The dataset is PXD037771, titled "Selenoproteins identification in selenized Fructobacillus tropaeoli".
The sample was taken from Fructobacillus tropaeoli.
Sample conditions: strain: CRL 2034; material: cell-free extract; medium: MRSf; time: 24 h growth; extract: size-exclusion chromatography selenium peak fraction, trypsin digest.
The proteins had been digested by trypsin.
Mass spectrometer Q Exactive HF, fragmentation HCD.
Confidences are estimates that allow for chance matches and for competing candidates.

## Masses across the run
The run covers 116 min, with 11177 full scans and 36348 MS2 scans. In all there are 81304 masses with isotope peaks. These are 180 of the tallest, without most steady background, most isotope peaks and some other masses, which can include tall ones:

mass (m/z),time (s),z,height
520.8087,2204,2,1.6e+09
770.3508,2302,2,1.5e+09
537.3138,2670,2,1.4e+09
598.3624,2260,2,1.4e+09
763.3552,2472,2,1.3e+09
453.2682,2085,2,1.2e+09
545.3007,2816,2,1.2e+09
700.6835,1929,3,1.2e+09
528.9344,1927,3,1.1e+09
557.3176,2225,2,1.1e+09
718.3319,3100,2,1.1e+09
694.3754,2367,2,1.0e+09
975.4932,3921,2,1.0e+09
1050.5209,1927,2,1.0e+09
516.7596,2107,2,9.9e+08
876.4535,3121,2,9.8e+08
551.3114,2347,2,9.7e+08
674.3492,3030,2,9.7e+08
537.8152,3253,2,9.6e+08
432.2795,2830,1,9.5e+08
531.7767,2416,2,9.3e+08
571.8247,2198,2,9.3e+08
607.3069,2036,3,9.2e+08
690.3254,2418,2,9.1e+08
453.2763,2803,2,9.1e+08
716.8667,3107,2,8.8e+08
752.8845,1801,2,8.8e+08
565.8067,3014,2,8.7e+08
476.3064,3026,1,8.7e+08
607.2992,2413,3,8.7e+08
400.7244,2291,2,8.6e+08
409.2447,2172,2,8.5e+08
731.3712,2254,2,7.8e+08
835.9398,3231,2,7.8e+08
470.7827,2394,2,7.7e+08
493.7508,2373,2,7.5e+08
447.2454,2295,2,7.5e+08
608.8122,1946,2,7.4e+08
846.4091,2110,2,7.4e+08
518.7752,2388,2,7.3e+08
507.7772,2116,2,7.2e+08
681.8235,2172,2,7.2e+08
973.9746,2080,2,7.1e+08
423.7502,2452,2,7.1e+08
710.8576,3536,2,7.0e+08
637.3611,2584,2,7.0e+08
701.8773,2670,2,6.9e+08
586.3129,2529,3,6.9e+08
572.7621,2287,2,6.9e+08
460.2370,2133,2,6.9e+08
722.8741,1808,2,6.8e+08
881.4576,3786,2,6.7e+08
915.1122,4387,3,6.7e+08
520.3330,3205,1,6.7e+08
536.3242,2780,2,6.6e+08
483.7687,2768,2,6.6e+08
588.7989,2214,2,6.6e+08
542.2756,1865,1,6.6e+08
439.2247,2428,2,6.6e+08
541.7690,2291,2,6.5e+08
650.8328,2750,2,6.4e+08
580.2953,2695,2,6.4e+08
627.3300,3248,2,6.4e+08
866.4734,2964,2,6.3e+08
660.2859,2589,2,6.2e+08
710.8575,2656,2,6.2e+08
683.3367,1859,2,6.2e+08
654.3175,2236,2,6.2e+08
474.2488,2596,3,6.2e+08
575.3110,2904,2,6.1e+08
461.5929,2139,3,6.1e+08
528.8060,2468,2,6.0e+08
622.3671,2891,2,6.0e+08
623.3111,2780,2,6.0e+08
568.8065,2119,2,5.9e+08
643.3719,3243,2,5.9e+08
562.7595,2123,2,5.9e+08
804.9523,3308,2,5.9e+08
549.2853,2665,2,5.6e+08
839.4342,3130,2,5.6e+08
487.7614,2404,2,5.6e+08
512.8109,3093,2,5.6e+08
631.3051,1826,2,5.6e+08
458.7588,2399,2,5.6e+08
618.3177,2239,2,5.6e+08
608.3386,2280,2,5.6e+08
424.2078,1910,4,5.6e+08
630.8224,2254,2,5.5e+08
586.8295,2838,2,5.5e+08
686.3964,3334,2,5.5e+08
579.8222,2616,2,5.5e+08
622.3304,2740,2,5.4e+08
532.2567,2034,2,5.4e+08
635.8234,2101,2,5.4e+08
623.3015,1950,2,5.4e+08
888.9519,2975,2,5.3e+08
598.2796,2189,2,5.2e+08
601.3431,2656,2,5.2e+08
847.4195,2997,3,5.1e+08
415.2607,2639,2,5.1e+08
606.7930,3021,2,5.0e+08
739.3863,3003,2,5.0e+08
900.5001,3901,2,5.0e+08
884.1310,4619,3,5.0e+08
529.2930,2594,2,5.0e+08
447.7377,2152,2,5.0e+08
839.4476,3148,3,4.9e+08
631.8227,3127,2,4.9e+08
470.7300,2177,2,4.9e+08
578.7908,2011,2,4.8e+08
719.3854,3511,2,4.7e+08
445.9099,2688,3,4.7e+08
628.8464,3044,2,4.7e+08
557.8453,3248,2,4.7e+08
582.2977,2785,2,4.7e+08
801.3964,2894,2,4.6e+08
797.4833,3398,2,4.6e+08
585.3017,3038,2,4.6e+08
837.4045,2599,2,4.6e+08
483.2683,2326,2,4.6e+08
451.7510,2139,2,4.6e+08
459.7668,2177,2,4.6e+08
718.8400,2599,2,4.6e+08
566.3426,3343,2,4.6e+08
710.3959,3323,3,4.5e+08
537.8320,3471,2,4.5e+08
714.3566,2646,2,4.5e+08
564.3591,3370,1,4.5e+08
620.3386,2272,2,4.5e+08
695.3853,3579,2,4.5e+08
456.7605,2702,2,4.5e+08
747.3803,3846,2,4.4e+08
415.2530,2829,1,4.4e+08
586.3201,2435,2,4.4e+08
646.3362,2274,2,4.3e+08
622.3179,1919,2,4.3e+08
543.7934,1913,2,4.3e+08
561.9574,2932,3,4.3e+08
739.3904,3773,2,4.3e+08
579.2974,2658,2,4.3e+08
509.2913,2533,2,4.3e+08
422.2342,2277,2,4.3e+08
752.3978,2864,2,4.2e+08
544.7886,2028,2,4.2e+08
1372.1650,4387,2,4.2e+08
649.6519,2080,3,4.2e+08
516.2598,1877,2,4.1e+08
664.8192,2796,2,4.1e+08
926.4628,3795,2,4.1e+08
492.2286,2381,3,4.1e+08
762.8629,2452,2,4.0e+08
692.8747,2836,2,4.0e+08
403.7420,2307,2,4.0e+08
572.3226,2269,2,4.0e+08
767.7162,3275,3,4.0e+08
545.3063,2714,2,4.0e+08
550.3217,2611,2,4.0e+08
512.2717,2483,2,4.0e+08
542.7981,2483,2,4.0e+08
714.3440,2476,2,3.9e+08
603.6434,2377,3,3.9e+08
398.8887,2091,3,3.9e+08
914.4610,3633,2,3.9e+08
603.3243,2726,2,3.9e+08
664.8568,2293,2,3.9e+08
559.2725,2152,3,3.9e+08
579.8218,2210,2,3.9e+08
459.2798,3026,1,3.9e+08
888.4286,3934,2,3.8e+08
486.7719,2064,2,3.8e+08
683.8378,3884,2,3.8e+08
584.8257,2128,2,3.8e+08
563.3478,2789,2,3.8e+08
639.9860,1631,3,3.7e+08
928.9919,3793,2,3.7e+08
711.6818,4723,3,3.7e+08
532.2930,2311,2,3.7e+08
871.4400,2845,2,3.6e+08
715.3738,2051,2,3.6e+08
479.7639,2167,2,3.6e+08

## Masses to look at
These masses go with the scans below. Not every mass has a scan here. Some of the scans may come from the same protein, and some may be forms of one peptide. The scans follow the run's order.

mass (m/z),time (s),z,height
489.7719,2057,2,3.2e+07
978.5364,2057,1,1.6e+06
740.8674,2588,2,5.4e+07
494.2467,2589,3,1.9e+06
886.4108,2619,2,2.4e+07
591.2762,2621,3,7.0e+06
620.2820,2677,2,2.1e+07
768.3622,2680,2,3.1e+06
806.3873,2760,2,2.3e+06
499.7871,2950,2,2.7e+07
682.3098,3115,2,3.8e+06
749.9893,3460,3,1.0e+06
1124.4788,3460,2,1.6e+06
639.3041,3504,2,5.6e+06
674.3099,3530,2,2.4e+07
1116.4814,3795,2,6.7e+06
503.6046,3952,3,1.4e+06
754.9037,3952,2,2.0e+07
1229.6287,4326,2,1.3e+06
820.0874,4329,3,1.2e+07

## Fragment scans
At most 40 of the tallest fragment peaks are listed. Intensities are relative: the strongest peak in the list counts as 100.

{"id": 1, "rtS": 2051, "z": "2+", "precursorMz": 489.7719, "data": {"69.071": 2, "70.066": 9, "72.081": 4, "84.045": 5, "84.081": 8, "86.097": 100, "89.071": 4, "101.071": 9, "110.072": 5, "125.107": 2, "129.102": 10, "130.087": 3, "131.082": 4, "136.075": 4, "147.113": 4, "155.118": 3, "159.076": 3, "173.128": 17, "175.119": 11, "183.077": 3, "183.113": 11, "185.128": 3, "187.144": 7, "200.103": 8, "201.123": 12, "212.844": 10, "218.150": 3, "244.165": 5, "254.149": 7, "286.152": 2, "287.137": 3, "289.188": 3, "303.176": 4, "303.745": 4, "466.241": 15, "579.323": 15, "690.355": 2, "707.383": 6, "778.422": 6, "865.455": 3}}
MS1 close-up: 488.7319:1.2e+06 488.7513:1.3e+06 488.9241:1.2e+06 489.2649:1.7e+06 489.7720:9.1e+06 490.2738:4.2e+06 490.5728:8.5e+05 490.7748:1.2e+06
Peak annotations:
| m/z | ion |
|---|---|
| 175.119 | y1 +R |
| 303.176 | y2 +Q |
| 466.241 | y3 +Y |
| 579.323 | y4 +L |
| 707.383 | y5 +Q |
| 778.422 | y6 +A |
| 865.455 | y7 +S |
| 201.123 | b2 +LS |
| 286.152 | y2-NH3 |
| 690.355 | y5-NH3 |
| 183.113 | b2-H2O |
| 254.149 | b3-H2O |
| 173.128 | a2 |
| 244.165 | a3 |
| 131.082 | internal SA-CO |
| 159.076 | internal SA |
| 200.103 | internal AQ |
| 287.137 | internal SAQ |
| 84.045 | imm. Q-NH3 |
| 86.097 | imm. L/I |
| 101.071 | imm. Q |
| 136.075 | imm. Y |
Match: LSAQLYQR, probability 99%

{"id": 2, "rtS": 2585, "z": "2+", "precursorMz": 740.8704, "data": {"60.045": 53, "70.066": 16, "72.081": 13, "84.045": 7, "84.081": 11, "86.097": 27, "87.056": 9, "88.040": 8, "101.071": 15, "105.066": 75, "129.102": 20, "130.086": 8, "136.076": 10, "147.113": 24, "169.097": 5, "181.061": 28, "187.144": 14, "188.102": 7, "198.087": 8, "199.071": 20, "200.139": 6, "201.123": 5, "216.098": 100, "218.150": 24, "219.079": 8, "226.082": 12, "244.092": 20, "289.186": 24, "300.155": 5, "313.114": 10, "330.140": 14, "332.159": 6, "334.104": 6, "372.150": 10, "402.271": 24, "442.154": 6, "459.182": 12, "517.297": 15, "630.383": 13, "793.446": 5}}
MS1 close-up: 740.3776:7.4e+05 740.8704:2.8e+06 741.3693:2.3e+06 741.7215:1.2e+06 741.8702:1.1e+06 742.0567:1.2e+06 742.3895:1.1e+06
Peak annotations:
| m/z | ion |
|---|---|
| 147.113 | y1 +K |
| 218.150 | y2 +A |
| 289.186 | y3 +A |
| 402.271 | y4 +L |
| 517.297 | y5 +D |
| 630.383 | y6 +L |
| 793.446 | y7 +Y |
| 216.098 | b2 +SQ |
| 330.140 | b3 +N |
| 459.182 | b4 +E |
| 129.102 | y1-H2O |
| 130.086 | y1-NH3 |
| 200.139 | y2-H2O |
| 201.123 | y2-NH3 |
| 198.087 | b2-H2O |
| 199.071 | b2-NH3 |
| 313.114 | b3-NH3 |
| 442.154 | b4-NH3 |
| 60.045 | a1 |
| 188.102 | a2 |
| 226.082 | internal NE-H2O |
| 244.092 | internal NE |
| 300.155 | internal DLA |
| 372.150 | internal QNE |
| 84.045 | imm. E-H2O |
| 84.081 | imm. K-NH3 |
| 86.097 | imm. L/I |
| 87.056 | imm. N |
| 88.040 | imm. D |
| 101.071 | imm. Q |
| 136.076 | imm. Y |
Match: SQNEQTYLDLAAK, probability 99%

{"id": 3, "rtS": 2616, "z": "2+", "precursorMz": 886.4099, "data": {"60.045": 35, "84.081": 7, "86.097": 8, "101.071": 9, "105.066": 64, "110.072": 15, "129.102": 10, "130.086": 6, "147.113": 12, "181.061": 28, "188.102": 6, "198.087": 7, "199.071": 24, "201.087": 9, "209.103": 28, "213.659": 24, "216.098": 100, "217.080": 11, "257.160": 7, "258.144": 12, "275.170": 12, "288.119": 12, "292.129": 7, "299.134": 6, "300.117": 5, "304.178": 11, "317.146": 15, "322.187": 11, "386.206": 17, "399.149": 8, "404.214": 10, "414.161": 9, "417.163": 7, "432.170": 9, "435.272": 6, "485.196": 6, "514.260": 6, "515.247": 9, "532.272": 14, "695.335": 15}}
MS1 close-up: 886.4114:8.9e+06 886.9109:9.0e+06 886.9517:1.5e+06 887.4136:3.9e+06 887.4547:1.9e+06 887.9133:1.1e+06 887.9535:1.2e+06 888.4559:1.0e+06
Peak annotations:
| m/z | ion |
|---|---|
| 147.113 | y1 +K |
| 275.170 | y2 +Q |
| 404.214 | y3 +E |
| 532.272 | y4 +Q |
| 695.335 | y5 +Y |
| 216.098 | b2 +SQ |
| 317.146 | b3 +T |
| 432.170 | b4 +D |
| 129.102 | y1-H2O |
| 130.086 | y1-NH3 |
| 257.160 | y2-H2O |
| 258.144 | y2-NH3 |
| 386.206 | y3-H2O |
| 514.260 | y4-H2O |
| 515.247 | y4-NH3 |
| 198.087 | b2-H2O |
| 199.071 | b2-NH3 |
| 299.134 | b3-H2O |
| 300.117 | b3-NH3 |
| 414.161 | b4-H2O |
| 485.196 | b5-H2O |
| 60.045 | a1 |
| 188.102 | a2 |
| 201.087 | internal AE |
| 217.080 | internal TD |
| 288.119 | internal TDA |
| 292.129 | internal YQ |
| 417.163 | internal TDAE |
| 84.081 | imm. K-NH3 |
| 86.097 | imm. L/I |
| 101.071 | imm. Q |
Match: SQTDAEFNALYQEQK, probability 99%

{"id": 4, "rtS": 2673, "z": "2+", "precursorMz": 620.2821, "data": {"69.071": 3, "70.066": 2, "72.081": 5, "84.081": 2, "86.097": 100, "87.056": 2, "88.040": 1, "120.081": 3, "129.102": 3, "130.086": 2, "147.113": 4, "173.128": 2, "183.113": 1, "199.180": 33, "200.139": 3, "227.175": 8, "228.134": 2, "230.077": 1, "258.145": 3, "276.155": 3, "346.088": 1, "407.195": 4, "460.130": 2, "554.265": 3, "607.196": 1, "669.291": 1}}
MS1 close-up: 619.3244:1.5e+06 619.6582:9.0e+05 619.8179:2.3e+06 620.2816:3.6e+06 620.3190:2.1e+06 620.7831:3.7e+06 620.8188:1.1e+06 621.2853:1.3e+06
Peak annotations:
| m/z | ion |
|---|---|
| 147.113 | y1 +K |
| 276.155 | y2 +E |
| 407.195 | y3 +M |
| 554.265 | y4 +F |
| 669.291 | y5 +D |
| 227.175 | b2 +IL |
| 129.102 | y1-H2O |
| 130.086 | y1-NH3 |
| 258.145 | y2-H2O |
| 199.180 | a2 |
| 200.139 | internal LN-CO |
| 228.134 | internal LN |
| 230.077 | internal ND |
| 346.088 | internal DDD |
| 460.130 | internal NDDD |
| 84.081 | imm. K-NH3 |
| 86.097 | imm. L/I |
| 87.056 | imm. N |
| 88.040 | imm. D |
| 120.081 | imm. F |
Match: ILNDDDFMEK, probability 99%

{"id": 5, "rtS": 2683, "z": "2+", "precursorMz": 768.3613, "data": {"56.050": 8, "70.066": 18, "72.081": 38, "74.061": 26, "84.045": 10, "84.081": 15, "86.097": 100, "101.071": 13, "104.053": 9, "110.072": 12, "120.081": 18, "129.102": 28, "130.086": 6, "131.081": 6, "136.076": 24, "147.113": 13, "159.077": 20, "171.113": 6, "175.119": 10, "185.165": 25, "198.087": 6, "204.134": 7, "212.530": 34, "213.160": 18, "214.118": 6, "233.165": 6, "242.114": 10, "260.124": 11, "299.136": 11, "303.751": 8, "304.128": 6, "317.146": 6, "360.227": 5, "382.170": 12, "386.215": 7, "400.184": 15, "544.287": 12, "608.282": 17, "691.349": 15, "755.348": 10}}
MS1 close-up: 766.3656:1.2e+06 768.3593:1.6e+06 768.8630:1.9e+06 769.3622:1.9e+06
Peak annotations:
| m/z | ion |
|---|---|
| 175.119 | y1 +R |
| 608.282 | y5 |
| 755.348 | y6 +F |
| 159.077 | b2 +TG |
| 260.124 | b3 +T |
| 317.146 | b4 +G |
| 386.215 | y3-CH4SO |
| 544.287 | y5-CH4SO |
| 691.349 | y6-CH4SO |
| 242.114 | b3-H2O |
| 299.136 | b4-H2O |
| 400.184 | b5-H2O |
| 74.061 | a1 |
| 131.081 | a2 |
| 84.045 | imm. Q-NH3 |
| 86.097 | imm. L/I |
| 101.071 | imm. Q |
| 104.053 | imm. M |
| 120.081 | imm. F |
| 136.076 | imm. Y |
Match: TGTGTYSIFGTQM(ox)R, probability 90%

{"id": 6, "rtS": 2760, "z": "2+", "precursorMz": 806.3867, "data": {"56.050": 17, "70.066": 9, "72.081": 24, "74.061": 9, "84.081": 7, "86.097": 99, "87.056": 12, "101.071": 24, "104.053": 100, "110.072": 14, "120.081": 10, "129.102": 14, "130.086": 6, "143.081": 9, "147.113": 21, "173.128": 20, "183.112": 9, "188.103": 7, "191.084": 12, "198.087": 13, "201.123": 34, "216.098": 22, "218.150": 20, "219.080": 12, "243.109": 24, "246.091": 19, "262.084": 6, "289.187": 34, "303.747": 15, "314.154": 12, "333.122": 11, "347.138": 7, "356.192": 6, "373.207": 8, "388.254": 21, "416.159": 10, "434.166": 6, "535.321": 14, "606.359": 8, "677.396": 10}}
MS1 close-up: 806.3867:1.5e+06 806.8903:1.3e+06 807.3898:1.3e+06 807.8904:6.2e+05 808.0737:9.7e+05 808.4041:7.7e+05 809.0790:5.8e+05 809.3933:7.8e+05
Peak annotations:
| m/z | ion |
|---|---|
| 147.113 | y1 +K |
| 218.150 | y2 +A |
| 289.187 | y3 +A |
| 219.080 | b2 +MS |
| 347.138 | b3 +Q |
| 129.102 | y1-H2O |
| 130.086 | y1-NH3 |
| 201.123 | y2-NH3 |
| 191.084 | a2 |
| 143.081 | internal AA |
| 188.103 | internal SQ-CO |
| 198.087 | internal SQ-H2O |
| 216.098 | internal SQ |
| 243.109 | internal QN |
| 74.061 | imm. T |
| 84.081 | imm. K-NH3 |
| 86.097 | imm. L/I |
| 87.056 | imm. N |
| 101.071 | imm. Q |
| 104.053 | imm. M |
Match: MSQNEQTYLDLAAK, probability 50%

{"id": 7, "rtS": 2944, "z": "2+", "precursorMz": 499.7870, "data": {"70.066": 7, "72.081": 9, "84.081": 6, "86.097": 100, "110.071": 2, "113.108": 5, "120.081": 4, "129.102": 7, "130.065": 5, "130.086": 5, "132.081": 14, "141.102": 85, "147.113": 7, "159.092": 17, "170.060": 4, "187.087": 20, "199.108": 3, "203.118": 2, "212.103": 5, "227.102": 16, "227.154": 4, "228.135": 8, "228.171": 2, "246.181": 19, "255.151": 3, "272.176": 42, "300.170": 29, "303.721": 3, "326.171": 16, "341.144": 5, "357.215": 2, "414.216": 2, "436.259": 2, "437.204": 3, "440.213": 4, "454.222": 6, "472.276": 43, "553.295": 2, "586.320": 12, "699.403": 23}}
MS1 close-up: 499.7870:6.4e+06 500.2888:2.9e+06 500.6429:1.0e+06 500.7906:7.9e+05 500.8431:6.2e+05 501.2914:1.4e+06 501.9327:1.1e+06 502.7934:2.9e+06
Peak annotations:
| m/z | ion |
|---|---|
| 147.113 | y1 +K |
| 246.181 | y2 +V |
| 472.276 | y4 +PE |
| 586.320 | y5 +N |
| 699.403 | y6 +L |
| 300.170 | b2 +LW |
| 129.102 | y1-H2O |
| 130.086 | y1-NH3 |
| 228.171 | y2-H2O |
| 357.215 | y3-H2O |
| 272.176 | a2 |
| 199.108 | internal PE-CO |
| 212.103 | internal NP |
| 227.102 | internal PE |
| 228.135 | internal LN |
| 326.171 | internal PEV |
| 341.144 | internal NPE |
| 414.216 | internal WLN |
| 440.213 | internal NPEV |
| 70.066 | imm. P |
| 72.081 | imm. V |
| 84.081 | imm. K-NH3 |
| 86.097 | imm. L/I |
| 159.092 | imm. W |
Match: LWLNPEVK, probability 99%

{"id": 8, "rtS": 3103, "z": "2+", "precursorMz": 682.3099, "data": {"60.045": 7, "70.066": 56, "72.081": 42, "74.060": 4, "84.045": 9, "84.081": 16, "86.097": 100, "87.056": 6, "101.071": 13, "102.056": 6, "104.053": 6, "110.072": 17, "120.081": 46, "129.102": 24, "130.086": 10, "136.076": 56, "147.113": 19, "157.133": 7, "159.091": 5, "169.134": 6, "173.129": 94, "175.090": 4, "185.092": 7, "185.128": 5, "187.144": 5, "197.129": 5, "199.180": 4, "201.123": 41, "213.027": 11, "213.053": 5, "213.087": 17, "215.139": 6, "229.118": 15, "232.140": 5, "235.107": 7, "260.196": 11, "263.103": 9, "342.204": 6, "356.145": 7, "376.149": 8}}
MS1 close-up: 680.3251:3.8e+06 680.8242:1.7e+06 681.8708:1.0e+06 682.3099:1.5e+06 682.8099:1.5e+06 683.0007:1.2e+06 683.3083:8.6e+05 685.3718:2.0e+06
Peak annotations:
| m/z | ion |
|---|---|
| 147.113 | y1 +K |
| 260.196 | y2 +I |
| 201.123 | b2 +SI |
| 129.102 | y1-H2O |
| 130.086 | y1-NH3 |
| 60.045 | a1 |
| 173.129 | a2 |
| 229.118 | internal DI |
| 235.107 | internal FD-CO |
| 263.103 | internal FD |
| 74.060 | imm. T |
| 84.081 | imm. K-NH3 |
| 86.097 | imm. L/I |
| 104.053 | imm. M |
| 120.081 | imm. F |
| 136.076 | imm. Y |
Match: SIFDYTM(ox)DDIK, probability 90%

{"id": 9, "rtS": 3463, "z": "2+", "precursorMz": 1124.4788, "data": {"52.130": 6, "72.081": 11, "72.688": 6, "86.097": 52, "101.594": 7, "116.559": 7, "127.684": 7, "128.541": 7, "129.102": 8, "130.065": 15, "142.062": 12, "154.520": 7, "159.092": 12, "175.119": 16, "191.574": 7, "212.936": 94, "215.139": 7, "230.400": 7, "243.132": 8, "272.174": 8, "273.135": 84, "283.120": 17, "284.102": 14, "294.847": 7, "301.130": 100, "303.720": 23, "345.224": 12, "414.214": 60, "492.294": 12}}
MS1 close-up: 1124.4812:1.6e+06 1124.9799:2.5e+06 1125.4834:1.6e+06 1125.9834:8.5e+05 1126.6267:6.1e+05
Peak annotations:
| m/z | ion |
|---|---|
| 175.119 | y1 +R |
| 345.224 | y3 +GL |
| 492.294 | y4 +F |
| 301.130 | b2 +NW |
| 414.214 | b3 +I |
| 283.120 | b2-H2O |
| 284.102 | b2-NH3 |
| 273.135 | a2 |
| 215.139 | internal IE-CO |
| 243.132 | internal IE |
| 86.097 | imm. L/I |
| 159.092 | imm. W |
Match: NWIESDEYSGPDM(ox)TDFGLR, probability 90%

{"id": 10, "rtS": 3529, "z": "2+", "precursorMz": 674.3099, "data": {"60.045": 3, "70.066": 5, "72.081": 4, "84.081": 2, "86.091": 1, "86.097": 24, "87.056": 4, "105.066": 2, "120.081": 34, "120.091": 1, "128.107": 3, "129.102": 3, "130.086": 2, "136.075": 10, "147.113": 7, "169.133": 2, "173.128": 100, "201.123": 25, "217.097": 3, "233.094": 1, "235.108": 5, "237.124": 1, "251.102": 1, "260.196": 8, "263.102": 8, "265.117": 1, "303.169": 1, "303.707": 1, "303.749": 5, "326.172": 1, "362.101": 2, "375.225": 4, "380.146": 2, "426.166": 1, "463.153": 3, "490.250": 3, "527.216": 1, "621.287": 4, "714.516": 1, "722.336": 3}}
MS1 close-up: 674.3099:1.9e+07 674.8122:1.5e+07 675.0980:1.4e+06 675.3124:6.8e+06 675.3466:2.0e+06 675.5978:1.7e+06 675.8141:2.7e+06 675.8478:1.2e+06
Relative to scan 8, the neutral mass is about 16.00 Da lighter. Shared peaks include scan 8's b2, y1 and y2.
Peak annotations:
| m/z | ion |
|---|---|
| 147.113 | y1 +K |
| 260.196 | y2 +I |
| 375.225 | y3 +D |
| 490.250 | y4 +D |
| 621.287 | y5 +M |
| 722.336 | y6 +T |
| 201.123 | b2 +SI |
| 129.102 | y1-H2O |
| 130.086 | y1-NH3 |
| 60.045 | a1 |
| 173.128 | a2 |
| 233.094 | internal TM |
| 235.108 | internal FD-CO |
| 237.124 | internal YT-CO |
| 263.102 | internal FD |
| 265.117 | internal YT |
| 362.101 | internal MDD |
| 380.146 | internal DYT |
| 426.166 | internal FDY |
| 527.216 | internal FDYT |
| 84.081 | imm. K-NH3 |
| 86.097 | imm. L/I |
| 120.081 | imm. F |
| 136.075 | imm. Y |
Match: SIFDYTMDDIK, probability 99%

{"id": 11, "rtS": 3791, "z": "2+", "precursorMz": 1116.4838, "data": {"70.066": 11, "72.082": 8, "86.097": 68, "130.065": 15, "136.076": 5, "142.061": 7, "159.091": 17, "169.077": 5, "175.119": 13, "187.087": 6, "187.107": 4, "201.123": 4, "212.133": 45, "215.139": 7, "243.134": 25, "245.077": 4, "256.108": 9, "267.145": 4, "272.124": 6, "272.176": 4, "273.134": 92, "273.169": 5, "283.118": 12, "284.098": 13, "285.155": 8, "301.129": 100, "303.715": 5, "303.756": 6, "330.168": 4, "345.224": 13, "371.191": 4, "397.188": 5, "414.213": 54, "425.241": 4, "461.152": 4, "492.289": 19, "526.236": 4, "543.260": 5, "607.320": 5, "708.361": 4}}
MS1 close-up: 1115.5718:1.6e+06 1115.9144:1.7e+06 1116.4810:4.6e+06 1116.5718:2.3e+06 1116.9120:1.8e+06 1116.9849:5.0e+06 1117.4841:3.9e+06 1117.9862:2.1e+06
Relative to scan 9, this peptide measures about 15.99 Da lighter. Shared peaks include scan 9's b2, b3, y1, y3 and y4.
Peak annotations:
| m/z | ion |
|---|---|
| 175.119 | y1 +R |
| 345.224 | y3 +GL |
| 492.289 | y4 +F |
| 607.320 | y5 +D |
| 708.361 | y6 +T |
| 301.129 | b2 +NW |
| 414.213 | b3 +I |
| 543.260 | b4 +E |
| 283.118 | b2-H2O |
| 397.188 | b3-NH3 |
| 273.134 | a2 |
| 215.139 | internal IE-CO |
| 243.134 | internal IE |
| 245.077 | internal DE |
| 330.168 | internal IES |
| 461.152 | internal ESDE |
| 70.066 | imm. P |
| 86.097 | imm. L/I |
| 136.076 | imm. Y |
| 159.091 | imm. W |
Match: NWIESDEYSGPDMTDFGLR, probability 90%

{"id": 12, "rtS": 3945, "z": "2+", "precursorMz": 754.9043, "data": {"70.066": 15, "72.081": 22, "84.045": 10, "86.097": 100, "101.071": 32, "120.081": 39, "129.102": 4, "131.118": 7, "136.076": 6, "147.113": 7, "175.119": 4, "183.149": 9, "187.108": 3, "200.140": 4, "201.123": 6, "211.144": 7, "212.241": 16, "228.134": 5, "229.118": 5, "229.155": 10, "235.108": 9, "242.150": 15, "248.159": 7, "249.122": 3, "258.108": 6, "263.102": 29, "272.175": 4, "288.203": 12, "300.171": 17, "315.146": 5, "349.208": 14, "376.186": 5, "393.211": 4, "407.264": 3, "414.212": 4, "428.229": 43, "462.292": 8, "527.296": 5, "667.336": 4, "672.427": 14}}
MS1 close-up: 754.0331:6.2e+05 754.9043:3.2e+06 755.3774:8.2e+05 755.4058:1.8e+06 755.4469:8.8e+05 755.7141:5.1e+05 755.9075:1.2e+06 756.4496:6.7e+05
Peak annotations:
| m/z | ion |
|---|---|
| 147.113 | y1 +K |
| 248.159 | y2 +T |
| 349.208 | y3 +T |
| 462.292 | y4 +L |
| 672.427 | y6 +PL |
| 263.102 | b2 +FD |
| 376.186 | b3 +L |
| 129.102 | y1-H2O |
| 235.108 | a2 |
| 183.149 | internal PL-CO |
| 201.123 | internal DL-CO |
| 211.144 | internal PL |
| 229.118 | internal DL |
| 242.150 | internal LQ |
| 258.108 | internal QE |
| 70.066 | imm. P |
| 84.045 | imm. E-H2O |
| 86.097 | imm. L/I |
| 101.071 | imm. Q |
| 120.081 | imm. F |
Match: FDLQEGFPLLTTK, probability 99%

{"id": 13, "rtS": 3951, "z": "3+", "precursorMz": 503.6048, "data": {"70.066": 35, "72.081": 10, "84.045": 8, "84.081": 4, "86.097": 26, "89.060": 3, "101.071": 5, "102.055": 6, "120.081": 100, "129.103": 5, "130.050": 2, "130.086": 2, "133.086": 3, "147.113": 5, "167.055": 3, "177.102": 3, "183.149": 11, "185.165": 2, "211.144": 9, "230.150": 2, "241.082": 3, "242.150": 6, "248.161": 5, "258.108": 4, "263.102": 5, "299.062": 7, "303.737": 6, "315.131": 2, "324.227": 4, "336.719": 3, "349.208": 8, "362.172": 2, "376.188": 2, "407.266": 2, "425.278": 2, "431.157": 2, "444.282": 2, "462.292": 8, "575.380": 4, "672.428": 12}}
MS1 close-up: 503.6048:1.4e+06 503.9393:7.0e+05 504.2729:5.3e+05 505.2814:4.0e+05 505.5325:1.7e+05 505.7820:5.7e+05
Same neutral mass as scan 12, in a different charge state and at about the same time. Shared peaks include that scan's b2, b3, y1, y2, y3, y4 and y6.
Peak annotations:
| m/z | ion |
|---|---|
| 147.113 | y1 +K |
| 248.161 | y2 +T |
| 349.208 | y3 +T |
| 462.292 | y4 +L |
| 575.380 | y5 +L |
| 672.428 | y6 +P |
| 336.719 | y6²⁺ |
| 263.102 | b2 +FD |
| 376.188 | b3 +L |
| 129.103 | y1-H2O |
| 130.086 | y1-NH3 |
| 230.150 | y2-H2O |
| 444.282 | y4-H2O |
| 183.149 | internal PL-CO |
| 211.144 | internal PL |
| 242.150 | internal LQ |
| 258.108 | internal QE |
| 315.131 | internal QEG |
| 324.227 | internal PLL |
| 425.278 | internal PLLT |
| 70.066 | imm. P |
| 84.045 | imm. E-H2O |
| 84.081 | imm. K-NH3 |
| 86.097 | imm. L/I |
| 101.071 | imm. Q |
| 102.055 | imm. E |
| 120.081 | imm. F |
Match: FDLQEGFPLLTTK, probability 99%

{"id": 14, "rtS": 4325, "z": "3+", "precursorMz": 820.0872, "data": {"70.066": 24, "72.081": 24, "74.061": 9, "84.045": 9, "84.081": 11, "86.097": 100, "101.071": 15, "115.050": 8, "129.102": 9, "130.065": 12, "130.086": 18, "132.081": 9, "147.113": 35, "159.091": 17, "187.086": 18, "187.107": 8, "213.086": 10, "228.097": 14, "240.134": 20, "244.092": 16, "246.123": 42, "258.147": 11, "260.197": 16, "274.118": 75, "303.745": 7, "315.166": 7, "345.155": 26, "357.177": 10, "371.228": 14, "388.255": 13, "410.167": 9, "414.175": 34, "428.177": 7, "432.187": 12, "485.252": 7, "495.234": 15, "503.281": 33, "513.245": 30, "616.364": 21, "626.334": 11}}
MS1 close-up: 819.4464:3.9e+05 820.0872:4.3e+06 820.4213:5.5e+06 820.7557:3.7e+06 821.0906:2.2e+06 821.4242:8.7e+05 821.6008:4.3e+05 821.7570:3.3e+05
Peak annotations:
| m/z | ion |
|---|---|
| 147.113 | y1 +K |
| 74.061 | y1²⁺ |
| 260.197 | y2 +I |
| 388.255 | y3 +Q |
| 503.281 | y4 +D |
| 616.364 | y5 +I |
| 274.118 | b2 +SW |
| 345.155 | b3 +A |
| 432.187 | b4 +S |
| 129.102 | y1-H2O |
| 130.086 | y1-NH3 |
| 371.228 | y3-NH3 |
| 414.175 | b4-H2O |
| 513.245 | b5-H2O |
| 626.334 | b6-H2O |
| 246.123 | a2 |
| 115.050 | internal GG |
| 187.107 | internal SV |
| 213.086 | internal PD |
| 240.134 | internal ASV-H2O |
| 244.092 | internal DQ |
| 258.147 | internal ASV |
| 315.166 | internal ISN |
| 357.177 | internal DQI |
| 428.177 | internal PDGGT |
| 70.066 | imm. P |
| 72.081 | imm. V |
| 84.045 | imm. Q-NH3 |
| 84.081 | imm. K-NH3 |
| 86.097 | imm. L/I |
| 101.071 | imm. Q |
| 159.091 | imm. W |
Match: SWASVLPDGGTTDQISNLIDQIK, probability 90%

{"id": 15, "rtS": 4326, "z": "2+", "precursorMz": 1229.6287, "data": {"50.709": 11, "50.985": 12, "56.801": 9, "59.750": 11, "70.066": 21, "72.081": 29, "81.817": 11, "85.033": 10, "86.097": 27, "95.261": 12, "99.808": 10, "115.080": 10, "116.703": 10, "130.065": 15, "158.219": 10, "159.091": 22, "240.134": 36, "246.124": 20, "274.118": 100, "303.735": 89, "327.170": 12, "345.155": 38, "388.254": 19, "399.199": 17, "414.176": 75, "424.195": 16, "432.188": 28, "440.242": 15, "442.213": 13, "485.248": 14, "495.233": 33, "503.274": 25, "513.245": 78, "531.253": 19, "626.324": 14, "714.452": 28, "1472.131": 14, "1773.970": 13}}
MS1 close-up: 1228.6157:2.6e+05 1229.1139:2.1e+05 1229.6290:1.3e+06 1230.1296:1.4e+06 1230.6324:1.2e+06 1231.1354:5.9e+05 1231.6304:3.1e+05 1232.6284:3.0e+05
Same neutral mass as scan 14, at another charge and at about the same time. The peaks in common include that scan's b2, b3, b4, y3 and y4.
Peak annotations:
| m/z | ion |
|---|---|
| 388.254 | y3 +QIK |
| 503.274 | y4 +D |
| 274.118 | b2 +SW |
| 345.155 | b3 +A |
| 432.188 | b4 +S |
| 531.253 | b5 +V |
| 414.176 | b4-H2O |
| 513.245 | b5-H2O |
| 626.324 | b6-H2O |
| 246.124 | a2 |
| 70.066 | imm. P |
| 72.081 | imm. V |
| 86.097 | imm. L/I |
| 159.091 | imm. W |
Match: SWASVLPDGGTTDQISNLIDQIK, probability 90%

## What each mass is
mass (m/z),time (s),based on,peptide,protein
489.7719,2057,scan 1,LSAQLYQR,thyA
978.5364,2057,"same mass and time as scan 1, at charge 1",LSAQLYQR,thyA
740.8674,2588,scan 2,SQNEQTYLDLAAK,thyA
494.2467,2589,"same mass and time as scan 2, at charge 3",SQNEQTYLDLAAK,thyA
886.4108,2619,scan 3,SQTDAEFNALYQEQK,thyA
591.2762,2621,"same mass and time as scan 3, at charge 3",SQTDAEFNALYQEQK,thyA
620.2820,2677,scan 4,ILNDDDFMEK,thyA
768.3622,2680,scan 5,TGTGTYSIFGTQM(ox)R,thyA
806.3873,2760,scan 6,MSQNEQTYLDLAAK (only a guess),"thyA, if the peptide is right"
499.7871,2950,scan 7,LWLNPEVK,thyA
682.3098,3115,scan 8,SIFDYTM(ox)DDIK,thyA
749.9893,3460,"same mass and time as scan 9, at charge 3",NWIESDEYSGPDM(ox)TDFGLR,thyA (or a close relative)
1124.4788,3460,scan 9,NWIESDEYSGPDM(ox)TDFGLR,thyA (or a close relative)
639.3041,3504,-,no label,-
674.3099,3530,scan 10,SIFDYTMDDIK,thyA
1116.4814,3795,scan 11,NWIESDEYSGPDMTDFGLR,thyA (or a close relative)
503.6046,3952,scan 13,FDLQEGFPLLTTK,thyA
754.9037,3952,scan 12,FDLQEGFPLLTTK,thyA
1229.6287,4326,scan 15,SWASVLPDGGTTDQISNLIDQIK,thyA
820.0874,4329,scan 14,SWASVLPDGGTTDQISNLIDQIK,thyA

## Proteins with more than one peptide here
- Scans 1, 2, 3, 4, 5, 7, 8, 9, 10, 11, 12, 13, 14 and 15: 10 peptides of Thymidylate synthase (thyA, A0ABM9MZU8). These scans cover residues 2-14, 26-52, 91-124, 131-140, 154-176, 215-222 and 286-304 of its 320 residues. 1 of the peptides could also come from a close relative. Scan 6 may belong here too.